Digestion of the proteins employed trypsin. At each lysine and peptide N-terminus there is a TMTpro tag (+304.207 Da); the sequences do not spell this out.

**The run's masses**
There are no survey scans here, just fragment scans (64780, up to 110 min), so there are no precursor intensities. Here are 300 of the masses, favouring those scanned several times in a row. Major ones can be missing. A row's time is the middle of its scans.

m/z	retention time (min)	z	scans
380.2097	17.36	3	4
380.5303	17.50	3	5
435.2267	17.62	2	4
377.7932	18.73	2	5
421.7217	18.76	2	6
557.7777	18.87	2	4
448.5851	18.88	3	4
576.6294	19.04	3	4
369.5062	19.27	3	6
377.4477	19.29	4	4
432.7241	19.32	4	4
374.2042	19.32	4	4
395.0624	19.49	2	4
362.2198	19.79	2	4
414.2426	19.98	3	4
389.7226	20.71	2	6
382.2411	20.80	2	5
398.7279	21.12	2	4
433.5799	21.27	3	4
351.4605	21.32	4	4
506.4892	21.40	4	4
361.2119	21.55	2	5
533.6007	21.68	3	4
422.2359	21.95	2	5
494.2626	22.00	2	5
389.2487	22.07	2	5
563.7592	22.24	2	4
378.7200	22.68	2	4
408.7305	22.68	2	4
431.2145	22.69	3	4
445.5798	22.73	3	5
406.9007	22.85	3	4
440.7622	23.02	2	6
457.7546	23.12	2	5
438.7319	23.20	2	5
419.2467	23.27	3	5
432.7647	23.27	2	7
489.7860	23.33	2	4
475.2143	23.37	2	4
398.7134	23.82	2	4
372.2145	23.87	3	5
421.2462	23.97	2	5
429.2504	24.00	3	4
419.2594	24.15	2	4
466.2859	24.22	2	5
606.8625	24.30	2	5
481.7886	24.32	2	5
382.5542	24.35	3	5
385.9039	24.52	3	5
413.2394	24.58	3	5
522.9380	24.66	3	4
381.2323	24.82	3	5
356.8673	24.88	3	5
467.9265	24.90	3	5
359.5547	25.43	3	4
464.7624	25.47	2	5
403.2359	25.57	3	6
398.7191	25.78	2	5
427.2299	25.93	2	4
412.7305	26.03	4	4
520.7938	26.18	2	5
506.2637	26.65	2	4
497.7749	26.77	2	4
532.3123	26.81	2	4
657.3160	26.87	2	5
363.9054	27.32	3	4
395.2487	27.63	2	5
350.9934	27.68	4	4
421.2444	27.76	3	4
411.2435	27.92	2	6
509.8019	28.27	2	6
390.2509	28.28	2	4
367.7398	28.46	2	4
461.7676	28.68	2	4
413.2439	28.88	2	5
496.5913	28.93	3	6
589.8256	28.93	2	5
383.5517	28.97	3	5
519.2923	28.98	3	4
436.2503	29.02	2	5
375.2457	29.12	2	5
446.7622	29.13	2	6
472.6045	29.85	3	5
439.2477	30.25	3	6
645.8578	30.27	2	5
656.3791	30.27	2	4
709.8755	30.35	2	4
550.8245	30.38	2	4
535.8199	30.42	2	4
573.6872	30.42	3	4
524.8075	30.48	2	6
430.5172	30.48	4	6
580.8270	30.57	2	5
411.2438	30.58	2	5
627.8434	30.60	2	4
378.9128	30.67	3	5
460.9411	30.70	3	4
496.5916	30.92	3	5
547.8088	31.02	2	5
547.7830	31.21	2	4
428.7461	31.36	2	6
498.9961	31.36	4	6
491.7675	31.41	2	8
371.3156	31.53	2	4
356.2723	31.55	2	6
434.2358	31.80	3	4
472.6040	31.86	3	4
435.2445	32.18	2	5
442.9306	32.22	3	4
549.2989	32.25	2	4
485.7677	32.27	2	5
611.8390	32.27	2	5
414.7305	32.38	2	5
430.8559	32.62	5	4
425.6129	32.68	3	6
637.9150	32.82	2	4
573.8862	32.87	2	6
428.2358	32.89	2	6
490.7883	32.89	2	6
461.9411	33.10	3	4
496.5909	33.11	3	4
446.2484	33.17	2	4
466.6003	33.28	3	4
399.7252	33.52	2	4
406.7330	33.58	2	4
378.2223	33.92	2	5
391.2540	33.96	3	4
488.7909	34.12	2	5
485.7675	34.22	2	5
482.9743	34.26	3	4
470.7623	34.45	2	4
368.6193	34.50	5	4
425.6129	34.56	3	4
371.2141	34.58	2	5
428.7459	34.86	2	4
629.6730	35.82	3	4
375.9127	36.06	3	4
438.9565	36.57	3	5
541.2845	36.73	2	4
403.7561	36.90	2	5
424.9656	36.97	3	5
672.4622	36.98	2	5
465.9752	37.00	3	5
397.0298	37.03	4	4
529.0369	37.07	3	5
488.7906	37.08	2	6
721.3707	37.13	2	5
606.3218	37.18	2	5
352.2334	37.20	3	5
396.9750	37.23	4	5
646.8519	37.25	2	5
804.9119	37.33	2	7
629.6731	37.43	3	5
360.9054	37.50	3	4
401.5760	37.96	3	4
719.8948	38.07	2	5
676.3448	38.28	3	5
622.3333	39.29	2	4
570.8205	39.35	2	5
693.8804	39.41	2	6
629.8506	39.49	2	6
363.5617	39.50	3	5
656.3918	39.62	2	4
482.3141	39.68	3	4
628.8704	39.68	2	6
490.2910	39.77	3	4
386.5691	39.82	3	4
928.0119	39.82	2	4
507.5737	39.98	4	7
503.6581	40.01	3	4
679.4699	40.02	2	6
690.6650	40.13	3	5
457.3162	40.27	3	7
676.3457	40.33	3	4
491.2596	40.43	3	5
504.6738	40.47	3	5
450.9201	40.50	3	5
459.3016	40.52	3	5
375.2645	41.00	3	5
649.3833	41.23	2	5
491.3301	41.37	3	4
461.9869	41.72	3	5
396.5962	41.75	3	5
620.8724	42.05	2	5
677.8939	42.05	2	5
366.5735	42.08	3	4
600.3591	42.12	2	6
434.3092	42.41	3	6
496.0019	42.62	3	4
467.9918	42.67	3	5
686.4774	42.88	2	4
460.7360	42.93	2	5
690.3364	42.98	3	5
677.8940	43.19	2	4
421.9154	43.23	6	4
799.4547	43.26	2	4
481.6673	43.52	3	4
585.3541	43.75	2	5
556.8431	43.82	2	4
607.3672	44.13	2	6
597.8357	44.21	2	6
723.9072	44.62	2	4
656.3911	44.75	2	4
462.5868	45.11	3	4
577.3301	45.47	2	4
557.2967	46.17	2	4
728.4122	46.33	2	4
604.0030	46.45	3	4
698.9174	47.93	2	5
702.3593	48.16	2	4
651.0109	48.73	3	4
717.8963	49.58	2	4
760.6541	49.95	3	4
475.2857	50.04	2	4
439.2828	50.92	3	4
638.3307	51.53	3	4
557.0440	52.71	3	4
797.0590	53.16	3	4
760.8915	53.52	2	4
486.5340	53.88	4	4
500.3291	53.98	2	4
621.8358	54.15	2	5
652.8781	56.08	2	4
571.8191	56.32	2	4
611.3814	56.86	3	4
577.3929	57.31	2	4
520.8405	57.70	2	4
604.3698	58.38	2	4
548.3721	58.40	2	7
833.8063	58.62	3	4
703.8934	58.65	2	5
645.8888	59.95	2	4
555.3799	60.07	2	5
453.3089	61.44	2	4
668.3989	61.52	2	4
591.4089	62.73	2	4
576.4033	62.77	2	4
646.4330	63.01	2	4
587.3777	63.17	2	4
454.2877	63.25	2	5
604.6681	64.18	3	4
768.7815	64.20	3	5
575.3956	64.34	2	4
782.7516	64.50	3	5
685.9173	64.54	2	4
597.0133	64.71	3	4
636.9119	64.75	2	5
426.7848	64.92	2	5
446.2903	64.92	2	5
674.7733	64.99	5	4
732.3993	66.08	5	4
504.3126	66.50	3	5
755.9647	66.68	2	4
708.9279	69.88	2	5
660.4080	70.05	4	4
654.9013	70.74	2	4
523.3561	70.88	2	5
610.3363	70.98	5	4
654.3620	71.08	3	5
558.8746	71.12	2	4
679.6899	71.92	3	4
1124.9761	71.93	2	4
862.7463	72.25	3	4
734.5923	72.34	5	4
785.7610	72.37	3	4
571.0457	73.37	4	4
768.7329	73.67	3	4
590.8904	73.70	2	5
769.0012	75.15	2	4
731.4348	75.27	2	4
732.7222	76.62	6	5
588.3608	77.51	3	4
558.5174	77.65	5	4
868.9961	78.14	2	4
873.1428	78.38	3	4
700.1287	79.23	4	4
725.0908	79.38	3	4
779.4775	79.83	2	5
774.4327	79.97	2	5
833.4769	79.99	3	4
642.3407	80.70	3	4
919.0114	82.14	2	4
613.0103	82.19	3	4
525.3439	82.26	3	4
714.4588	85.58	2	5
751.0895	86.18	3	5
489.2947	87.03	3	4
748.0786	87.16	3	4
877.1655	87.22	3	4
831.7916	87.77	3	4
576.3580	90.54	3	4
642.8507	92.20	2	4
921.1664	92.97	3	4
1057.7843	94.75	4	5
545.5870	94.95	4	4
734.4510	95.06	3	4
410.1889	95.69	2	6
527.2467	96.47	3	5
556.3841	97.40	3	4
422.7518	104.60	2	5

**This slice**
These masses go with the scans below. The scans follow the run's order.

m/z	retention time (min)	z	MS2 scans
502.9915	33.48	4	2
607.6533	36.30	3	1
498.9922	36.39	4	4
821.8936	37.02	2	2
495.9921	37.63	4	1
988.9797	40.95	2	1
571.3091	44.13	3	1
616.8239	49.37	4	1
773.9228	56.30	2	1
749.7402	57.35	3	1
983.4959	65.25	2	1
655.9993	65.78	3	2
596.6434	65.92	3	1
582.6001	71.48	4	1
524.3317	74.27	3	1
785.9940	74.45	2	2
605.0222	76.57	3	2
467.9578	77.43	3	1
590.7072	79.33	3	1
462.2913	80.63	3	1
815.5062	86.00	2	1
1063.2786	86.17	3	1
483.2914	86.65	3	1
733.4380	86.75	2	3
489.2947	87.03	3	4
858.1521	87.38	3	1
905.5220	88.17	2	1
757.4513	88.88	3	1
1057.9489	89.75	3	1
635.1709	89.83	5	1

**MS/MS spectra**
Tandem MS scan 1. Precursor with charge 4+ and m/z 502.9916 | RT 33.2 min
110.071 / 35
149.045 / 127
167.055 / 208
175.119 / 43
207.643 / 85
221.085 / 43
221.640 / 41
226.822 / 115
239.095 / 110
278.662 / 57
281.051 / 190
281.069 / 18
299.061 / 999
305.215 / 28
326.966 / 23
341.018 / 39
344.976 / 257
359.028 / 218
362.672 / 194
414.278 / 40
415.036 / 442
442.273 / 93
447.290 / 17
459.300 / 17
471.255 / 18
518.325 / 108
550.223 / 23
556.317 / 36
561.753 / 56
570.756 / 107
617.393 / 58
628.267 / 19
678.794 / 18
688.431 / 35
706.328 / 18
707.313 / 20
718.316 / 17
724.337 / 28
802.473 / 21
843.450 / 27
Interpretation: HNPTDPTW(diox)YDRDR
Estimated confidence: 85%
Runners-up: nothing close
Matched peaks:
  110.071 H immonium
  175.119 y1
  221.640 b1^2+
  278.662 b2^2+
  305.215 whole tag
  362.672 y5^2+
  414.278 a1
  442.273 b1
  550.223 internal YDRD
  556.317 b2
  561.753 y8-H2O^2+
  570.756 y8^2+
  628.267 y9^2+
  678.794 y10^2+
  706.328 y5-H2O
  707.313 y5-NH3
  718.316 y11-H2O^2+
  724.337 y5

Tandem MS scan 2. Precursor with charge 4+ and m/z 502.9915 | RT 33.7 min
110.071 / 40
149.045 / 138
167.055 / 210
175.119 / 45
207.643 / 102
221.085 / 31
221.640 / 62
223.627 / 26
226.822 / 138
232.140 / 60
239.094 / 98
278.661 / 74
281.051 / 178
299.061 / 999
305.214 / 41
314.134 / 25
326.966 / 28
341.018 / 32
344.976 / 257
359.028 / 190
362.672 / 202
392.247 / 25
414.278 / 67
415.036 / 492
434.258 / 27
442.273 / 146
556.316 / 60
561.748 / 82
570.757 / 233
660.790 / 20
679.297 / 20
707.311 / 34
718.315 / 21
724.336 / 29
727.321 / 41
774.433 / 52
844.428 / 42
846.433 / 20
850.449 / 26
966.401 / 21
The same precursor as scan 1. Shared peaks include that scan's b1, b1^2+, b2, b2^2+, y1, y5, y5^2+ and y8^2+.
Interpretation: HNPTDPTW(diox)YDRDR
Estimated confidence: 85%
Runners-up: nothing close
Matched peaks:
  110.071 H immonium
  175.119 y1
  221.640 b1^2+
  223.627 y3^2+
  278.661 b2^2+
  305.214 whole tag
  314.134 internal PTD
  362.672 y5^2+
  414.278 a1
  442.273 b1
  556.316 b2
  561.748 y8-H2O^2+
  570.757 y8^2+
  707.311 y5-NH3
  718.315 y11-H2O^2+
  724.336 y5
  727.321 y11^2+

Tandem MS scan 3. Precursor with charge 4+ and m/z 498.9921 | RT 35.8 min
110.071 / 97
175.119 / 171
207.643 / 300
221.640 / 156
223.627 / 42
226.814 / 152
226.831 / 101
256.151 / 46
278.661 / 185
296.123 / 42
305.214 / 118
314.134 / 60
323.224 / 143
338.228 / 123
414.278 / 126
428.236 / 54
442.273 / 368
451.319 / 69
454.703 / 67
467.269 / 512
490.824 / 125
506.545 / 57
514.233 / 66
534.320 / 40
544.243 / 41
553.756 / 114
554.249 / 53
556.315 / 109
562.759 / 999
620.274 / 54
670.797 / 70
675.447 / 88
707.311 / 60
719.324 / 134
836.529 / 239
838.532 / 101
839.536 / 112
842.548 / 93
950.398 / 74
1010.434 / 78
Compared with scan 2, the neutral mass is about 16.00 Da lighter. Recurring here: scan 2's b1, b1^2+, b2, b2^2+, y1 and y3^2+. Shifted by that mass, divided by the ion's charge: that scan's y8^2+ to 562.759, y11^2+ to 719.324.
Interpretation: HNPTDPTW(ox)YDRDR
Estimated confidence: 75%
Runners-up: nothing close
Matched peaks:
  110.071 H immonium
  175.119 y1
  221.640 b1^2+
  223.627 y3^2+
  278.661 b2^2+
  296.123 internal PTD-H2O
  305.214 whole tag
  314.134 internal PTD
  414.278 a1
  428.236 y3-H2O
  442.273 b1
  454.703 y6-H2O^2+
  514.233 y7^2+
  544.243 y4-NH3
  553.756 y8-H2O^2+
  554.249 y8-NH3^2+
  556.315 b2
  562.759 y8^2+
  620.274 y9^2+
  670.797 y10^2+
  707.311 y5-NH3
  719.324 y11^2+
  1010.434 y7-NH3

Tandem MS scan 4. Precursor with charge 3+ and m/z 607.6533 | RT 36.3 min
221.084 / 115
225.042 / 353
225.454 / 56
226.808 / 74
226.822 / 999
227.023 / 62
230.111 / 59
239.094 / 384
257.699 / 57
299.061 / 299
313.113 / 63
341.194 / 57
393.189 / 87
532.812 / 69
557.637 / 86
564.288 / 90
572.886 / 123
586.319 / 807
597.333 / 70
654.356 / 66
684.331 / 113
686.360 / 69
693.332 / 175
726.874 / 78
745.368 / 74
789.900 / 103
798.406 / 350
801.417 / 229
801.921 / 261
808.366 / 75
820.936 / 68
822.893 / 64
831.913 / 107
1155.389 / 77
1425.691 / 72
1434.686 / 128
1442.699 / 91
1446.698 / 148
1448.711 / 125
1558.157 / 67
Interpretation: M(ox)KEDENFQR
Estimated confidence: 90%
Runners-up: nothing close
Matched peaks:
  564.288 y4
  586.319 parent-CH4SO^3+
  686.360 b6^2+
  693.332 y5
  808.366 y6

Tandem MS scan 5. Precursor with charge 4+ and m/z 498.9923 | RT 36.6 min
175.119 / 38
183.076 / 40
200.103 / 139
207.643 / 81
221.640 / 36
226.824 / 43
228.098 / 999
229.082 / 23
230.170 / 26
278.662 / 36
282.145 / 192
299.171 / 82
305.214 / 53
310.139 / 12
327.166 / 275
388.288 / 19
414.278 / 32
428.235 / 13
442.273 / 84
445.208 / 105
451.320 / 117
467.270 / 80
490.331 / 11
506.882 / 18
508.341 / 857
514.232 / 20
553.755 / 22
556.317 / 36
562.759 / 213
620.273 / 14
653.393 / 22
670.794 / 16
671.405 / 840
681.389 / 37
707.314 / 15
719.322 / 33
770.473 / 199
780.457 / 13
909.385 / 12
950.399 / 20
Interpretation: HNPTDPTW(ox)YDRDR
Estimated confidence: 40%
Runners-up: nothing close
Matched peaks:
  175.119 y1
  221.640 b1^2+
  278.662 b2^2+
  305.214 whole tag
  414.278 a1
  428.235 y3-H2O
  442.273 b1
  514.232 y7^2+
  553.755 y8-H2O^2+
  556.317 b2
  562.759 y8^2+
  620.273 y9^2+
  670.794 y10^2+
  707.314 y5-NH3
  719.322 y11^2+
  909.385 y6-NH3

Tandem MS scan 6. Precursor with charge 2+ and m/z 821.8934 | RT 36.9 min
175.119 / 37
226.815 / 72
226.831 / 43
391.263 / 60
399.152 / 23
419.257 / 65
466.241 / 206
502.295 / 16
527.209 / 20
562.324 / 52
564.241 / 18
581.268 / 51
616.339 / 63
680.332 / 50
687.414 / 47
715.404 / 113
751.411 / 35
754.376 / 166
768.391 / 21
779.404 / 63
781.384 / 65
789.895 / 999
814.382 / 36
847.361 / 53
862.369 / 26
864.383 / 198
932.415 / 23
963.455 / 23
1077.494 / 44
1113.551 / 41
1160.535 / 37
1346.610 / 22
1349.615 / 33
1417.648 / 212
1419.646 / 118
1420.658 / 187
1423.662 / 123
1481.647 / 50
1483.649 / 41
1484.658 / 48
Interpretation: NM(ox)NVPGEDQYR
Estimated confidence: 99%
Runners-up: nothing close
Matched peaks:
  175.119 y1
  391.263 a1
  399.152 internal PGED
  419.257 b1
  466.241 y3
  502.295 b2-CH4SO
  527.209 internal PGEDQ
  564.241 y4-NH3
  581.268 y4
  616.339 b3-CH4SO
  680.332 b3
  715.404 b4-CH4SO
  751.411 a4
  779.404 b4
  789.895 parent-CH4SO^2+
  847.361 y7-NH3
  864.383 y7
  963.455 y8
  1077.494 y9
  1113.551 b8-CH4SO
  1160.535 y10-CH4SO

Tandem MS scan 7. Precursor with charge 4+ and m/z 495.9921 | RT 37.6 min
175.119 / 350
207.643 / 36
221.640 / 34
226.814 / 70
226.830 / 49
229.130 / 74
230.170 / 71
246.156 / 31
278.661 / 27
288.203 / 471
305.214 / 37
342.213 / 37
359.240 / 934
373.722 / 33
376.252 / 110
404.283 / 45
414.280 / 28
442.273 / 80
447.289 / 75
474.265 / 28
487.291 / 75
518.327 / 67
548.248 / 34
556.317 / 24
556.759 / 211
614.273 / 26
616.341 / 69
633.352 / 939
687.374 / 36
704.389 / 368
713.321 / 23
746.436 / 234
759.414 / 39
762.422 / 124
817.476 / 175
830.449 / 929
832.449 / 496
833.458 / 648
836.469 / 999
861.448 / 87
Interpretation: HNPTDPTW(kyn)YDRDR
Estimated confidence: 30%
Runners-up: nothing close
Matched peaks:
  175.119 y1
  221.640 b1^2+
  278.661 b2^2+
  305.214 whole tag
  414.280 a1
  442.273 b1
  548.248 y8-NH3^2+
  556.317 b2
  556.759 y8^2+
  614.273 y9^2+
  713.321 y11^2+

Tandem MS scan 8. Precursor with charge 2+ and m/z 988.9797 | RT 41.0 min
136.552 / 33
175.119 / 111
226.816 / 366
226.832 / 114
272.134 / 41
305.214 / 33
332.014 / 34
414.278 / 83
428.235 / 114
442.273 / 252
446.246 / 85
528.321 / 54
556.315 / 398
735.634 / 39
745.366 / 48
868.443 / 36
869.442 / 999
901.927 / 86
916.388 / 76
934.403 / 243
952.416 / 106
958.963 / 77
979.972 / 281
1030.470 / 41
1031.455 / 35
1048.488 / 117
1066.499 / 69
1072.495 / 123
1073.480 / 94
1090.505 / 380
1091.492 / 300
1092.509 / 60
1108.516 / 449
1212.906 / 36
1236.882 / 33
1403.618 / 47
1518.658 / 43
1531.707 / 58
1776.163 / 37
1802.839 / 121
Against scan 2, this peptide measures about 31.99 Da lighter. Recurring here: scan 2's b1, b2 and y1.
Interpretation: HNPTDPTWYDRDR
Estimated confidence: 90%
Runners-up: nothing close
Matched peaks:
  175.119 y1
  272.134 y2-H2O
  305.214 whole tag
  414.278 a1
  428.235 y3-H2O
  442.273 b1
  446.246 y3
  528.321 a2
  556.315 b2
  869.442 b5
  901.927 b12^2+
  979.972 parent-H2O^2+
  1090.505 y8-H2O
  1091.492 y8-NH3
  1108.516 y8
  1518.658 y12-NH3
  1531.707 b10
  1802.839 b12

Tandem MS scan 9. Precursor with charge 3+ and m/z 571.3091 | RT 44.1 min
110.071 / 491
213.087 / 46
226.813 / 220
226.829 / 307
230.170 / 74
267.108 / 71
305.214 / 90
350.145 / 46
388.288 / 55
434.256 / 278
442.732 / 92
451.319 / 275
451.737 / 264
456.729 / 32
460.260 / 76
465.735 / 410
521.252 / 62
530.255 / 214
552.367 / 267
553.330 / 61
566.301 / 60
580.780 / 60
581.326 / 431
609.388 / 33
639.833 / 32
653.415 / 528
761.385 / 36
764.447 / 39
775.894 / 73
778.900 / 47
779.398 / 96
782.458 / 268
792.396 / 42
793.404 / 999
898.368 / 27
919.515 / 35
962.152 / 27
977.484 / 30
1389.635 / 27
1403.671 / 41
Interpretation: EFPDHETTK
Estimated confidence: 99%
Runners-up: nothing close
Matched peaks:
  110.071 H immonium
  213.087 internal PD
  267.108 internal HE
  305.214 whole tag
  350.145 internal PDH
  434.256 b1
  451.319 y1
  456.729 b5-H2O^2+
  460.260 y5^2+
  465.735 b5^2+
  521.252 b6-H2O^2+
  530.255 b6^2+
  552.367 y2
  553.330 a2
  566.301 y7^2+
  580.780 b7^2+
  581.326 b2
  639.833 y8^2+
  653.415 y3
  764.447 y4-H2O
  782.458 y4
  793.404 b4
  919.515 y5

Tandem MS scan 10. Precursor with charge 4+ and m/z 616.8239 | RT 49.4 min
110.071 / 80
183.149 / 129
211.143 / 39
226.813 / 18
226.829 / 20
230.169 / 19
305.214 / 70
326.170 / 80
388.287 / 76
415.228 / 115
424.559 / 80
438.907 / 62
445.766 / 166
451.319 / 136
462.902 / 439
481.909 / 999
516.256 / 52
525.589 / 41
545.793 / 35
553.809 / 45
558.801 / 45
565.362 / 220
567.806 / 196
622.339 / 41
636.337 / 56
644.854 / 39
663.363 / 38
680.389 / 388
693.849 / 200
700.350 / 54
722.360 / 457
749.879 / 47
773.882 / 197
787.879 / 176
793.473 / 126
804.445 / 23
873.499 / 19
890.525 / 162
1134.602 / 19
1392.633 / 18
Interpretation: GDRTEIGTHDGMPLDNK
Estimated confidence: 99%
Runners-up: nothing close
Matched peaks:
  110.071 H immonium
  183.149 internal PL-CO
  211.143 internal PL
  305.214 whole tag
  326.170 internal PLD
  424.559 b9^3+
  445.766 y5^2+
  451.319 y1
  462.902 b10^3+
  481.909 b11^3+
  525.589 b12^3+
  558.801 b8-H2O^2+
  565.362 y2
  567.806 b8^2+
  636.337 b9^2+
  663.363 y3-NH3
  680.389 y3
  693.849 b10^2+
  722.360 b11^2+
  787.879 b12^2+
  793.473 y4
  873.499 y5-NH3
  890.525 y5
  1134.602 b8

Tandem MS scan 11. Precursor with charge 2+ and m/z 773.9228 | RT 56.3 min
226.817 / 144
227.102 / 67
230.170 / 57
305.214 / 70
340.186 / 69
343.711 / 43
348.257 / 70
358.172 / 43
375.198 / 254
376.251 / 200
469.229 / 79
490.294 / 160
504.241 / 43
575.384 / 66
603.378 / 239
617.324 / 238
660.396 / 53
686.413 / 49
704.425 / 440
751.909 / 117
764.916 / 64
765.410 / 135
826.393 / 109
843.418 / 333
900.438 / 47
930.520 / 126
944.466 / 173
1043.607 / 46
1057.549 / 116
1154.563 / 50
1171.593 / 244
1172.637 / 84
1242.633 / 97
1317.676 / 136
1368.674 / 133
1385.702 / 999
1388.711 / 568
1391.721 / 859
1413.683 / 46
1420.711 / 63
Interpretation: ANLTPELEAER
Estimated confidence: 99%
Runners-up: nothing close
Matched peaks:
  227.102 internal PE
  305.214 whole tag
  340.186 internal PEL
  348.257 a1
  358.172 y3-NH3
  375.198 y3
  376.251 b1
  469.229 internal PELE
  490.294 b2
  504.241 y4
  575.384 a3
  603.378 b3
  617.324 y5
  686.413 b4-H2O
  704.425 b4
  764.916 parent-H2O^2+
  765.410 parent-NH3^2+
  826.393 y7-NH3
  843.418 y7
  930.520 b6
  944.466 y8
  1043.607 b7
  1057.549 y9
  1154.563 y10-NH3
  1171.593 y10
  1172.637 b8

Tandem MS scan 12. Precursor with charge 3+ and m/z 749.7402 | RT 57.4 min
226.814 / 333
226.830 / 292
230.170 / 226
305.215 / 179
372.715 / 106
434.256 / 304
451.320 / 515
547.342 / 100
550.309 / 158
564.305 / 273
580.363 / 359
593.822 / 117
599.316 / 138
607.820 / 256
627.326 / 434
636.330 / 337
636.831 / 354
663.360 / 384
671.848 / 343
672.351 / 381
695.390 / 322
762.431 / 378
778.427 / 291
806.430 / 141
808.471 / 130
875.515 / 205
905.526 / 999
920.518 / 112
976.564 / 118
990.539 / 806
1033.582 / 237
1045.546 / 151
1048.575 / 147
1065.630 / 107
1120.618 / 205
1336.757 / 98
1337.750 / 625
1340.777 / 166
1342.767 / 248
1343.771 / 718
Interpretation: EGATVLDHSGAPLDEK
Estimated confidence: 99%
Runners-up: nothing close
Matched peaks:
  305.215 whole tag
  434.256 b1
  451.320 y1
  564.305 b8^2+
  580.363 y2
  607.820 b9^2+
  627.326 b10-H2O^2+
  636.330 b10^2+
  636.831 b10^2+ M+1
  663.360 b4
  671.848 b11^2+
  672.351 b11^2+ M+1
  695.390 y3
  762.431 b5
  808.471 y4
  875.515 b6
  905.526 y5
  976.564 y6
  990.539 b7
  1033.582 y7
  1120.618 y8

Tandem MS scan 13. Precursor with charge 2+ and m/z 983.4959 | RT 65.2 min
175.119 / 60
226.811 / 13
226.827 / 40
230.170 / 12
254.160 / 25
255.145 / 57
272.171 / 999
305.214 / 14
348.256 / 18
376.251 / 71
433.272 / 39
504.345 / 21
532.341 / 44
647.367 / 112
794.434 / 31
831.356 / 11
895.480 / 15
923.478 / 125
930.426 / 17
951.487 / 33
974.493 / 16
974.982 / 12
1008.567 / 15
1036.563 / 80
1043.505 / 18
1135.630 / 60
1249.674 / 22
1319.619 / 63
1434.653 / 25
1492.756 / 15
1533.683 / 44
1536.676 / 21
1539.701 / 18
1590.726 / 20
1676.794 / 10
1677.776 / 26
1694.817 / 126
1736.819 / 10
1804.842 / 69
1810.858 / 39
Interpretation: AGVDFEIVNNESDPR
Estimated confidence: 99%
Runners-up: nothing close
Matched peaks:
  175.119 y1
  254.160 y2-H2O
  255.145 y2-NH3
  272.171 y2
  305.214 whole tag
  348.256 a1
  376.251 b1
  433.272 b2
  504.345 a3
  532.341 b3
  647.367 b4
  794.434 b5
  831.356 y7
  895.480 a6
  923.478 b6
  930.426 y8
  974.493 parent-H2O^2+
  974.982 parent-NH3^2+
  1008.567 a7
  1036.563 b7
  1043.505 y9
  1135.630 b8
  1249.674 b9
  1319.619 y11
  1434.653 y12
  1492.756 b11
  1590.726 y14
  1676.794 b13-H2O
  1677.776 b13-NH3
  1694.817 b13

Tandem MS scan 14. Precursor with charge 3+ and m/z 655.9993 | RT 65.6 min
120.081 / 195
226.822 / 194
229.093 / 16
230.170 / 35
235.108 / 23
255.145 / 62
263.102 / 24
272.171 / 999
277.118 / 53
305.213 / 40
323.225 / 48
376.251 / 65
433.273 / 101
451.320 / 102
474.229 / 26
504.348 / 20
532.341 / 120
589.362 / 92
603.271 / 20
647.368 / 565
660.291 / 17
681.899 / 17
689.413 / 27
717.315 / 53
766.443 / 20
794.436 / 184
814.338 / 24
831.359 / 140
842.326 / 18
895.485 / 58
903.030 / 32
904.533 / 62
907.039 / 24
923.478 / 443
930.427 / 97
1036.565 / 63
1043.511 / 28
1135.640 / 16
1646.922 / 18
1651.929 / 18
Same neutral mass as scan 13, in a different charge state and at about the same time. Shared peaks include that scan's b5, b6, b7, b8, y2, y7, y8 and y9.
Interpretation: AGVDFEIVNNESDPR
Estimated confidence: 99%
Runners-up: nothing close
Matched peaks:
  120.081 F immonium
  229.093 internal NN
  235.108 internal DF-CO
  255.145 y2-NH3
  263.102 internal DF
  272.171 y2
  277.118 internal FE
  305.213 whole tag
  376.251 b1
  433.273 b2
  474.229 y4
  504.348 a3
  532.341 b3
  603.271 y5
  647.368 b4
  717.315 y6
  766.443 a5
  794.436 b5
  814.338 y7-NH3
  831.359 y7
  895.485 a6
  923.478 b6
  930.427 y8
  1036.565 b7
  1043.511 y9
  1135.640 b8

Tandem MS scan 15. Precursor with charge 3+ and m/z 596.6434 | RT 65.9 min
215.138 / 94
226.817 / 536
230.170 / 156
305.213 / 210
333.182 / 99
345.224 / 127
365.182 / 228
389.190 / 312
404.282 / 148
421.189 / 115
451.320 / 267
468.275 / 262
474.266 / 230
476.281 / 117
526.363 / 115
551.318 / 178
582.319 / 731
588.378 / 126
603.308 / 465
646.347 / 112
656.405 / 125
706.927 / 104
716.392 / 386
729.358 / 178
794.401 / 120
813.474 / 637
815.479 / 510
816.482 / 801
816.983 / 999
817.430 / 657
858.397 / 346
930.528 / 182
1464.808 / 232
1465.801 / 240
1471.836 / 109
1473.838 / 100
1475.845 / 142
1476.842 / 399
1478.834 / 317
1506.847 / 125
Interpretation: YNM(ox)ELTLEEAVR
Estimated confidence: 99%
Runners-up: nothing close
Matched peaks:
  305.213 whole tag
  345.224 y3
  468.275 b1
  474.266 y4
  582.319 b2
  603.308 y5
  716.392 y6
  729.358 b3
  794.401 b4-CH4SO
  858.397 b4
  930.528 y8

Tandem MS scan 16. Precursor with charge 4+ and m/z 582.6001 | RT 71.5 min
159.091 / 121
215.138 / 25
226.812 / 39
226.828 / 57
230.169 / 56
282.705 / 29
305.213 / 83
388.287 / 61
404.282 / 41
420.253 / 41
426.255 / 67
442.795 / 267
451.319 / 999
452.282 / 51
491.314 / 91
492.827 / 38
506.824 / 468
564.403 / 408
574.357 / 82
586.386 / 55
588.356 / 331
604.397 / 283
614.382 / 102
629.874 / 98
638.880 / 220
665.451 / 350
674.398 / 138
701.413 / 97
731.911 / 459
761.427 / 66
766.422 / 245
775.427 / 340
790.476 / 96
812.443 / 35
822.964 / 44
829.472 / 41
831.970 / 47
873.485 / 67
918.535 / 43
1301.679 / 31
Interpretation: FKQYTADSLTLK
Estimated confidence: 99%
Runners-up: nothing close
Matched peaks:
  215.138 internal LT
  282.705 y2^2+
  305.213 whole tag
  442.795 b2^2+
  451.319 y1
  452.282 b1
  506.824 b3^2+
  564.403 y2
  588.356 b4^2+
  629.874 b5-H2O^2+
  638.880 b5^2+
  665.451 y3
  674.398 b6^2+
  731.911 b7^2+
  766.422 b8-H2O^2+
  775.427 b8^2+
  822.964 b9-H2O^2+
  831.970 b9^2+
  873.485 b10-H2O^2+
Probably co-isolated: VSLWQQSYK, 3+, precursor 583.01. Ions: b2 491.314, b3 604.397, y2 614.382, y3 701.413, b4 790.476, y4 829.472, b5 918.535

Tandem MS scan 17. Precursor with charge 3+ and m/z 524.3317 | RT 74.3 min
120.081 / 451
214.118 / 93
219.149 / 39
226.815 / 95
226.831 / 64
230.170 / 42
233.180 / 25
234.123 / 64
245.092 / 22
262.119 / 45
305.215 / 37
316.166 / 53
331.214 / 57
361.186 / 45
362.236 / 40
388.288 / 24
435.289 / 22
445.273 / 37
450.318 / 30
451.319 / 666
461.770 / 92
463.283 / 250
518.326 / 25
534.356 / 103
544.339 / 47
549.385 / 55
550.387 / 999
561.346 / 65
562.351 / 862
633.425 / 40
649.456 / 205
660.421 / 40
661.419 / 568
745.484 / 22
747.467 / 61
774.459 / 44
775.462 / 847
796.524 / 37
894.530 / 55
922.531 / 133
Interpretation: GTVVNFVVK
Estimated confidence: 99%
Runners-up: nothing close
Matched peaks:
  120.081 F immonium
  214.118 internal VN
  234.123 internal NF-CO
  262.119 internal NF
  305.215 whole tag
  361.186 internal VNF
  362.236 b1
  435.289 a2
  445.273 b2-H2O
  451.319 y1
  463.283 b2
  518.326 parent-H2O^3+
  534.356 a3
  544.339 b3-H2O
  550.387 y2
  562.351 b3
  633.425 a4
  649.456 y3
  661.419 b4
  747.467 a5
  775.462 b5
  796.524 y4
  894.530 a6
  922.531 b6

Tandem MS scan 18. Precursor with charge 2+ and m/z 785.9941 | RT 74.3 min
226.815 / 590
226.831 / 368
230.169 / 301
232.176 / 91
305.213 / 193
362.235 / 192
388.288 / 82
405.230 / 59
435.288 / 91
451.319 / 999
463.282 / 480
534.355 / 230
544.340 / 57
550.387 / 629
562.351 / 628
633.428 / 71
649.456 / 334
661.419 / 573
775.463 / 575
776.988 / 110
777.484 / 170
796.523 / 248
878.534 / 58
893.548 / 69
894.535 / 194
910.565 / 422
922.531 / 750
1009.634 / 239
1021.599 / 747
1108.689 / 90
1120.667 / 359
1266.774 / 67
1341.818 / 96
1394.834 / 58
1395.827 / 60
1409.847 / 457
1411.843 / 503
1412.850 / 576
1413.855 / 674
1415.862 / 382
Same neutral mass as scan 17, in a different charge state and at about the same time. Recurring here: that scan's b3, b4, b5, b6, y1, y2, y3 and y4.
Interpretation: GTVVNFVVK
Estimated confidence: 99%
Runners-up: nothing close
Matched peaks:
  305.213 whole tag
  362.235 b1
  435.288 a2
  451.319 y1
  463.282 b2
  534.355 a3
  544.340 b3-H2O
  550.387 y2
  562.351 b3
  633.428 a4
  649.456 y3
  661.419 b4
  775.463 b5
  776.988 parent-H2O^2+
  777.484 parent-NH3^2+
  796.523 y4
  893.548 y5-NH3
  894.535 a6
  910.565 y5
  922.531 b6
  1009.634 y6
  1021.599 b7
  1120.667 b8

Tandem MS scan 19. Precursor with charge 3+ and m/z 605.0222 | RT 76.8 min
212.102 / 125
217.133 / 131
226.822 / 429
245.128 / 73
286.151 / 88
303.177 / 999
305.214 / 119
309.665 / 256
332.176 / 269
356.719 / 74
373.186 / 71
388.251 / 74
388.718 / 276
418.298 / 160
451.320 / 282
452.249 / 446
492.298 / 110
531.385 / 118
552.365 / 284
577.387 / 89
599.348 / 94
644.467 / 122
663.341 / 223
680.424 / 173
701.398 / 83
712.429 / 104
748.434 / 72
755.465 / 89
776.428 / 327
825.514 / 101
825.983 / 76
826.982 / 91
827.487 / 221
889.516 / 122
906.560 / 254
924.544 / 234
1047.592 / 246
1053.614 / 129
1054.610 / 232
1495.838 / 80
Interpretation: M(ox)PNLLPFQTK
Estimated confidence: 99%
Runners-up: nothing close
Matched peaks:
  305.214 whole tag
  373.186 internal PFQ
  451.320 y1
  452.249 b1
  552.365 y2
  599.348 parent-NH3^3+
  663.341 b3
  680.424 y3
  712.429 b4-CH4SO
  748.434 a4
  776.428 b4
  825.514 b5-CH4SO
  827.487 y4
  889.516 b5
  924.544 y5

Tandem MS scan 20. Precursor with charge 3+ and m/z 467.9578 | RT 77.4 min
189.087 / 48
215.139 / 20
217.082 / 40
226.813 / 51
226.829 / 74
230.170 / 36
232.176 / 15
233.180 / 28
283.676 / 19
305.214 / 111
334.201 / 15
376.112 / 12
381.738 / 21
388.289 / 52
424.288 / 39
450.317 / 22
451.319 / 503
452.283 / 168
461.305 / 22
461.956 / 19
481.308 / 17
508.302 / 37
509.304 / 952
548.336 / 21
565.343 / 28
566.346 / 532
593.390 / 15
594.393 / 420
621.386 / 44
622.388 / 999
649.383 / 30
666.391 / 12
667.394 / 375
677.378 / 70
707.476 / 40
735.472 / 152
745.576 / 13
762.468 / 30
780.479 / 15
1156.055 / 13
Interpretation: FGLLTDK
Estimated confidence: 98%
Runners-up: nothing close
Matched peaks:
  189.087 internal TD-CO
  215.139 internal LT
  217.082 internal TD
  283.676 y2^2+
  305.214 whole tag
  334.201 y3^2+
  381.738 y4-H2O^2+
  424.288 a1
  451.319 y1
  452.283 b1
  461.956 parent-H2O^3+
  481.308 a2
  509.304 b2
  548.336 y2-H2O
  566.346 y2
  594.393 a3
  622.388 b3
  649.383 y3-H2O
  667.394 y3
  707.476 a4
  735.472 b4
  762.468 y4-H2O
  780.479 y4

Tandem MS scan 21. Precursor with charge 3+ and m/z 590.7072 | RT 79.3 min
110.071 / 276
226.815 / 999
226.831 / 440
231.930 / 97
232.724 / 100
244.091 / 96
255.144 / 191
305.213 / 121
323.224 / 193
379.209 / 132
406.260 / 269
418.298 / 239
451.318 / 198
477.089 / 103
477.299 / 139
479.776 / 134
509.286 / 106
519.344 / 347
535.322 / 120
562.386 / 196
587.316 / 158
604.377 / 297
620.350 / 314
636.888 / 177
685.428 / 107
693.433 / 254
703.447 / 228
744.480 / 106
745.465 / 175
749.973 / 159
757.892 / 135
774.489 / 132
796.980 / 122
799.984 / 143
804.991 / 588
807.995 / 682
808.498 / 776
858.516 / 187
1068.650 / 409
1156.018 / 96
Interpretation: IQRPINFVLLPR
Estimated confidence: 99%
Runners-up: nothing close
Matched peaks:
  255.144 y2-NH3
  305.213 whole tag
  418.298 b1
  636.888 b8^2+
  685.428 b3-NH3
  693.433 b9^2+
  744.480 y6
  749.973 b10^2+
  858.516 y7
  1068.650 y9

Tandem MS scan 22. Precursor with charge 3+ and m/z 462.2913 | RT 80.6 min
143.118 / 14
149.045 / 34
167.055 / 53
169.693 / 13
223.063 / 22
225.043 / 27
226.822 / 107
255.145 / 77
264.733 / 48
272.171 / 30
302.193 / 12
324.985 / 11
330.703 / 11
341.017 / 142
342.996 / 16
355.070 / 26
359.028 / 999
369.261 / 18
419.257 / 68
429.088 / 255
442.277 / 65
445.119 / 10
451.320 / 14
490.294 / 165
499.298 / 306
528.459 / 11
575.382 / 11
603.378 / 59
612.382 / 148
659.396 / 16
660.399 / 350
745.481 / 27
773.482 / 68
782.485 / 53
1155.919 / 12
Interpretation: NALGILGGIPR
Estimated confidence: 99%
Runners-up: nothing close
Matched peaks:
  255.145 y2-NH3
  272.171 y2
  419.257 b1
  442.277 y4
  490.294 b2
  499.298 y5
  575.382 a3
  603.378 b3
  612.382 y6
  660.399 b4
  773.482 b5
  782.485 y8

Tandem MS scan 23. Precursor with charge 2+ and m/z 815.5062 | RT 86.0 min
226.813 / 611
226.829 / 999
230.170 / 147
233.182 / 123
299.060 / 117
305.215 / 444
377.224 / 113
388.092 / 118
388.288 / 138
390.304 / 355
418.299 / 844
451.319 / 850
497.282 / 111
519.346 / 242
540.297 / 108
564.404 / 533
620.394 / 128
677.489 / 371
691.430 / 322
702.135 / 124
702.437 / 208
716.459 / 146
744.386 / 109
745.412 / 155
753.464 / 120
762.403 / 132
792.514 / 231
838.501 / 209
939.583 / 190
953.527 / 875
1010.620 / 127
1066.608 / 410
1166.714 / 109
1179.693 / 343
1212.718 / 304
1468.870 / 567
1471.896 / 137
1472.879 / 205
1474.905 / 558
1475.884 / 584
Interpretation: ITTAFDIIK
Estimated confidence: 99%
Runners-up: nothing close
Matched peaks:
  305.215 whole tag
  390.304 a1
  418.299 b1
  451.319 y1
  519.346 b2
  564.404 y2
  620.394 b3
  677.489 y3
  691.430 b4
  792.514 y4
  838.501 b5
  939.583 y5
  953.527 b6
  1010.620 y6
  1066.608 b7
  1179.693 b8
  1212.718 y8

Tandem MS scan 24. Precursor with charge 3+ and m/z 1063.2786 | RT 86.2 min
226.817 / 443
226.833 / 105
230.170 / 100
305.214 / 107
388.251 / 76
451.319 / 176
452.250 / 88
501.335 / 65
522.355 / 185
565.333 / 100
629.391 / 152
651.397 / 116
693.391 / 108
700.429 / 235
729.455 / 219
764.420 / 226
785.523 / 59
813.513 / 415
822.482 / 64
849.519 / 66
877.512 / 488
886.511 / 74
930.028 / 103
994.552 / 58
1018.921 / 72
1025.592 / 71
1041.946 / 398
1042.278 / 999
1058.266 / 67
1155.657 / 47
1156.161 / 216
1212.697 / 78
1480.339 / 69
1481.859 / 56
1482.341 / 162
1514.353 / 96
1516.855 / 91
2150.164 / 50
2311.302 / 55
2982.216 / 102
Interpretation: M(ox)LQALPLIESGAADKFNLEAK
Estimated confidence: 99%
Runners-up: nothing close
Matched peaks:
  305.214 whole tag
  451.319 y1
  452.250 b1
  501.335 b2-CH4SO
  522.355 y2
  565.333 b2
  629.391 b3-CH4SO
  651.397 y3
  693.391 b3
  700.429 b4-CH4SO
  729.455 y7^2+
  813.513 b5-CH4SO
  822.482 y9^2+
  849.519 a5
  877.512 b5
  886.511 y11^2+
  930.028 y12^2+
  994.552 y13^2+
  1025.592 y6
  1041.946 parent-CH4SO^3+
  1042.278 parent-CH4SO^3+ M+1
  1155.657 b16^2+
  1156.161 y16^2+
  2311.302 y16

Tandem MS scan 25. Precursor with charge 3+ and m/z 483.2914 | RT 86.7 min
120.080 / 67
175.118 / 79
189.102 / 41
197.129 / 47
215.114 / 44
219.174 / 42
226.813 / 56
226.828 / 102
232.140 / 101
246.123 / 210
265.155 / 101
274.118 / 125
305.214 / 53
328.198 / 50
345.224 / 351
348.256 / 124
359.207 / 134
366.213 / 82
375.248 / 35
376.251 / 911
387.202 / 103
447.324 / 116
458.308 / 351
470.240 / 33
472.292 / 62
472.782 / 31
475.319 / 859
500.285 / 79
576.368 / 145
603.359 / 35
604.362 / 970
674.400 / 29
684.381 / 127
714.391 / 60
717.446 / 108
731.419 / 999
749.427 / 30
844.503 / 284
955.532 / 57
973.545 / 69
Interpretation: AVEIGS(-h2o)FLLGR
Estimated confidence: 85%
Runners-up: nothing close
Matched peaks:
  120.080 F immonium
  175.118 y1
  215.114 y2-NH3
  232.140 y2
  274.118 internal GS(-h2o)F
  305.214 whole tag
  328.198 y3-NH3
  345.224 y3
  348.256 a1
  366.213 y7^2+
  376.251 b1
  387.202 internal IGS(-h2o)F
  447.324 a2
  458.308 y4
  475.319 b2
  576.368 a3
  604.362 b3
  674.400 y6
  714.391 y7-NH3
  717.446 b4
  731.419 y7
  844.503 y8
  955.532 y9-H2O
  973.545 y9

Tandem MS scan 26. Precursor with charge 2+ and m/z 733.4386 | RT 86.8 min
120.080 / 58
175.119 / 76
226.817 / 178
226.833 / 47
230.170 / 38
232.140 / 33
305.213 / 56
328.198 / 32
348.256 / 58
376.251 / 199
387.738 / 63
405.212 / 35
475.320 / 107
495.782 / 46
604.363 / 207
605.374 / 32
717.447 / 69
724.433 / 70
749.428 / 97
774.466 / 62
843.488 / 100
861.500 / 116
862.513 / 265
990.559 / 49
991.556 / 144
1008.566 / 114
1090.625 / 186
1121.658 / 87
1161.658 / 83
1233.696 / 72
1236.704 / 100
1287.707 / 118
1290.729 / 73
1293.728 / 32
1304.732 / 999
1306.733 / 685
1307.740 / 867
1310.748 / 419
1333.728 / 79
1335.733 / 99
Relative to scan 25, this peptide measures about 18.01 Da heavier. Recurring here: that scan's b1, b2, b3, b4, y1 and y2. Shifted by that mass: that scan's y7 to 749.428, y8 to 862.513, y9 to 991.556.
Interpretation: AVEIGSFLLGR
Estimated confidence: 99%
Runners-up: nothing close
Matched peaks:
  120.080 F immonium
  175.119 y1
  232.140 y2
  305.213 whole tag
  328.198 y3-NH3
  348.256 a1
  376.251 b1
  405.212 internal IGSF
  475.320 b2
  604.363 b3
  605.374 y5
  717.447 b4
  724.433 parent-H2O^2+
  749.428 y7
  774.466 b5
  843.488 b6-H2O
  861.500 b6
  862.513 y8
  990.559 b7-H2O
  991.556 y9
  1008.566 b7
  1090.625 y10
  1121.658 b8

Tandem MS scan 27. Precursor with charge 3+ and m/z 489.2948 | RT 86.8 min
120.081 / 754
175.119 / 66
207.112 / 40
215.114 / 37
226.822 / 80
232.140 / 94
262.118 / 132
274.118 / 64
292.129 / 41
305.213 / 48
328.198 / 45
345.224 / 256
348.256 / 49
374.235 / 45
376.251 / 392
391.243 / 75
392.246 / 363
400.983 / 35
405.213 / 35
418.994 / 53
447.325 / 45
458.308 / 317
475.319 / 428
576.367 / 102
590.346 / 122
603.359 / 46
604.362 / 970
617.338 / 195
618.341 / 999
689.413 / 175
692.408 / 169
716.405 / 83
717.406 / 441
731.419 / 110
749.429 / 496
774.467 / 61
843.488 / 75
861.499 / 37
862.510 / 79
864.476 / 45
Same neutral mass as scan 26, at another charge and at about the same time. Recurring here: scan 26's b2, b3, b5, b6, y1, y2, y7 and y8.
Interpretation: AVEIGSFLLGR
Estimated confidence: 99%
Runners-up: nothing close
Matched peaks:
  120.081 F immonium
  175.119 y1
  215.114 y2-NH3
  232.140 y2
  274.118 internal GSF-H2O
  292.129 internal GSF
  305.213 whole tag
  328.198 y3-NH3
  345.224 y3
  348.256 a1
  376.251 b1
  405.213 internal IGSF
  447.325 a2
  458.308 y4
  475.319 b2
  576.367 a3
  604.362 b3
  692.408 y6
  731.419 y7-H2O
  749.429 y7
  774.467 b5
  843.488 b6-H2O
  861.499 b6
  862.510 y8

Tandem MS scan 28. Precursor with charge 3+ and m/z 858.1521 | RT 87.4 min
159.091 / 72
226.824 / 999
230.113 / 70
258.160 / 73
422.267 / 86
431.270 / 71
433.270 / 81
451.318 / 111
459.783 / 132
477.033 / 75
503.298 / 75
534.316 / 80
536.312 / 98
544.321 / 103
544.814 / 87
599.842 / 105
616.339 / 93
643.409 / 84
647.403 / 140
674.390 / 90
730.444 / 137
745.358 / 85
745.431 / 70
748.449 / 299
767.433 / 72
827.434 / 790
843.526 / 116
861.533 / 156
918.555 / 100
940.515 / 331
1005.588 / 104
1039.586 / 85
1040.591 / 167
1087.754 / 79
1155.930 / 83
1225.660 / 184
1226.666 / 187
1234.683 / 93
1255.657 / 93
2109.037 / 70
Interpretation: QTLTIGSTQIWVLPNPSGLSR
Estimated confidence: 99%
Runners-up: nothing close
Matched peaks:
  159.091 W immonium
  230.113 internal TQ
  433.270 b1
  534.316 b2
  616.339 y6
  647.403 b3
  730.444 b4-H2O
  748.449 b4
  827.434 y8
  843.526 b5-H2O
  861.533 b5
  918.555 b6
  940.515 y9
  1005.588 b7
  1039.586 y10
  1225.660 y11
  1226.666 y11 M+1
  1234.683 b9

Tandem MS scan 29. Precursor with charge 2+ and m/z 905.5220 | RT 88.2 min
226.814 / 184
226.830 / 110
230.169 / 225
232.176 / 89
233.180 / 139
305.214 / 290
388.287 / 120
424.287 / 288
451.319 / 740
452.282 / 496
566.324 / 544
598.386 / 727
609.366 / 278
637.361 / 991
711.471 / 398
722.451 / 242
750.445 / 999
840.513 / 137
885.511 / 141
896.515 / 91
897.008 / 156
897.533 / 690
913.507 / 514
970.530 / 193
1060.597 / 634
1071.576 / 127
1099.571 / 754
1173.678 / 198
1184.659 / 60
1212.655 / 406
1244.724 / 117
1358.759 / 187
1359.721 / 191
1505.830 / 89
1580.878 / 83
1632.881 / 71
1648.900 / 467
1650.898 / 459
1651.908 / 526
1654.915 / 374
Interpretation: FNALYGEIFK
Estimated confidence: 99%
Runners-up: nothing close
Matched peaks:
  305.214 whole tag
  424.287 a1
  451.319 y1
  452.282 b1
  566.324 b2
  598.386 y2
  609.366 a3
  637.361 b3
  711.471 y3
  722.451 a4
  750.445 b4
  840.513 y4
  885.511 a5
  896.515 parent-H2O^2+
  897.008 parent-NH3^2+
  897.533 y5
  913.507 b5
  970.530 b6
  1060.597 y6
  1071.576 a7
  1099.571 b7
  1173.678 y7
  1184.659 a8
  1212.655 b8
  1244.724 y8
  1358.759 y9
  1359.721 b9

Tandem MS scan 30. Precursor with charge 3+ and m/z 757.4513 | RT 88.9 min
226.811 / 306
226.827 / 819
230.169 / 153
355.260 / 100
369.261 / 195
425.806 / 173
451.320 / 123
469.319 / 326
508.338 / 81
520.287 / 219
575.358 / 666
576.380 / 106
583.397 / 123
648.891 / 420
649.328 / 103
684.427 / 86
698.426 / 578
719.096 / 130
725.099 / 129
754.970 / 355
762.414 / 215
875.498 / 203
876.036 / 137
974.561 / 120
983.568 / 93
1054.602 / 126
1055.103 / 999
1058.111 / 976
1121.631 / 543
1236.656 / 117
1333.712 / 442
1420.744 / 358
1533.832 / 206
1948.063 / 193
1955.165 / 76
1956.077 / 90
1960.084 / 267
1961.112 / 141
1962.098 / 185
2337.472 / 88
Interpretation: KISPDFVLLEFTRP
Estimated confidence: 99%
Runners-up: nothing close
Matched peaks:
  369.261 b1^2+
  425.806 b2^2+
  469.319 b3^2+
  520.287 y4
  575.358 b5^2+
  648.891 b6^2+
  649.328 y5
  698.426 b7^2+
  754.970 b8^2+
  762.414 y6
  875.498 y7
  876.036 b10^2+
  974.561 y8
  1121.631 y9
  1236.656 y10
  1333.712 y11
  1420.744 y12
  1533.832 y13

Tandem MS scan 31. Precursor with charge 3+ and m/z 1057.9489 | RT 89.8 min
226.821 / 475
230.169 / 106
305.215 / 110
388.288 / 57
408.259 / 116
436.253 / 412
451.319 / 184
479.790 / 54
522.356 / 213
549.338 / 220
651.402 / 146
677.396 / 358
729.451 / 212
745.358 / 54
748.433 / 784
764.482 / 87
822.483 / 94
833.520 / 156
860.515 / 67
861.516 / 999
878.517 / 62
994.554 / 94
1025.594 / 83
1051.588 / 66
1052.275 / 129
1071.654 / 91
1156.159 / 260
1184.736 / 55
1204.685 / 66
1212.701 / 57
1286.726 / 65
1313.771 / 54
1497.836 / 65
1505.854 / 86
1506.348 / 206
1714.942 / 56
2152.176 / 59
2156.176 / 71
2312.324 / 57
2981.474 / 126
Compared with scan 24, the neutral mass is about 15.99 Da lighter. Recurring here: that scan's y1, y2, y3, y6, y7^2+, y9^2+, y13^2+ and y16^2+. Moved by the same mass: scan 24's b1 to 436.253, b2 to 549.338, b3 to 677.396, b5 to 861.516.
Interpretation: MLQALPLIESGAADKFNLEAK
Estimated confidence: 99%
Runners-up: nothing close
Matched peaks:
  305.215 whole tag
  408.259 a1
  436.253 b1
  451.319 y1
  522.356 y2
  549.338 b2
  651.402 y3
  677.396 b3
  729.451 y7^2+
  748.433 b4
  764.482 y4
  822.483 y9^2+
  833.520 a5
  860.515 y5-H2O
  861.516 b5
  878.517 y5
  994.554 y13^2+
  1025.594 y6
  1052.275 parent-NH3^3+
  1071.654 b7
  1156.159 y16^2+
  1184.736 b8
  1204.685 b17^2+
  1212.701 y17^2+
  1313.771 b9
  1714.942 b14

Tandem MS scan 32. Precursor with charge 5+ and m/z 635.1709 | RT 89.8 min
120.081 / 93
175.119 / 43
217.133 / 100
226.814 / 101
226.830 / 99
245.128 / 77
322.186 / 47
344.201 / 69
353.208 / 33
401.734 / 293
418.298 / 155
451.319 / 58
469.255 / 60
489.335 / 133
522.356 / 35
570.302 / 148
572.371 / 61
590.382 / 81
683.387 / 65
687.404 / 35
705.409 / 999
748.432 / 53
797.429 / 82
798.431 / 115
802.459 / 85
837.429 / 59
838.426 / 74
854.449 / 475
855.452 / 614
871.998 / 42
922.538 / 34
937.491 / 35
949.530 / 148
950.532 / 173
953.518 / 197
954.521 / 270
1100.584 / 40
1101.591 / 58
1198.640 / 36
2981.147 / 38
The same neutral mass as scan 31, in a different charge state and at about the same time. Shared peaks include that scan's b4, y1 and y2.
Interpretation: MLQALPLIESGAADKFNLEAK
Estimated confidence: 60%
Runners-up: LTEM(ox)RMRPEPKVEGASVLAK picked at isotope +1, probability 5%
The evidence is split between these peptides.
Matched peaks (best match):
  120.081 F immonium
  451.319 y1
  522.356 y2
  748.432 b4
Probably co-isolated: IATDPFVGNLTFFR, 3+, precursor 634.69. Ions: y1 175.119, y2 322.186, y3 469.255, b2 489.335, y4 570.302, b3 590.382, y5 683.387, b4 705.409, y6 797.429, b5 802.459, y7 854.449, b6 949.530, y8 953.518, y9 1100.584

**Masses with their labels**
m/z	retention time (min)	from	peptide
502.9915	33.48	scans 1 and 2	HNPTDPTW(diox)YDRDR
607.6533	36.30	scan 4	M(ox)KEDENFQR
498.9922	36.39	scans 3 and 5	HNPTDPTW(ox)YDRDR (uncertain)
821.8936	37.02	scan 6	NM(ox)NVPGEDQYR
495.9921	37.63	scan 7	HNPTDPTW(kyn)YDRDR (only a guess)
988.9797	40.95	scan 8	HNPTDPTWYDRDR
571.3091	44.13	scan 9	EFPDHETTK
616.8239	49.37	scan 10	GDRTEIGTHDGMPLDNK
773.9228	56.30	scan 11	ANLTPELEAER
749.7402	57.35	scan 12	EGATVLDHSGAPLDEK
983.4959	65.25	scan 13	AGVDFEIVNNESDPR
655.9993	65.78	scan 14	AGVDFEIVNNESDPR
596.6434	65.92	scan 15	YNM(ox)ELTLEEAVR
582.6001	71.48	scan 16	FKQYTADSLTLK
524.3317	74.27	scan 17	GTVVNFVVK
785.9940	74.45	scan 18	GTVVNFVVK
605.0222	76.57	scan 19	M(ox)PNLLPFQTK
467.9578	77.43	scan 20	FGLLTDK
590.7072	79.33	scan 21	IQRPINFVLLPR
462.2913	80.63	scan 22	NALGILGGIPR
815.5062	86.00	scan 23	ITTAFDIIK
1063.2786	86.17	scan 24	M(ox)LQALPLIESGAADKFNLEAK
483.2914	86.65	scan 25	AVEIGS(-h2o)FLLGR
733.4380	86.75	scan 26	AVEIGSFLLGR
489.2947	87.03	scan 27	AVEIGSFLLGR
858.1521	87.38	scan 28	QTLTIGSTQIWVLPNPSGLSR
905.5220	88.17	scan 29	FNALYGEIFK
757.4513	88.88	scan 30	KISPDFVLLEFTRP
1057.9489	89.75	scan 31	MLQALPLIESGAADKFNLEAK
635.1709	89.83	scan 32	MLQALPLIESGAADKFNLEAK (uncertain)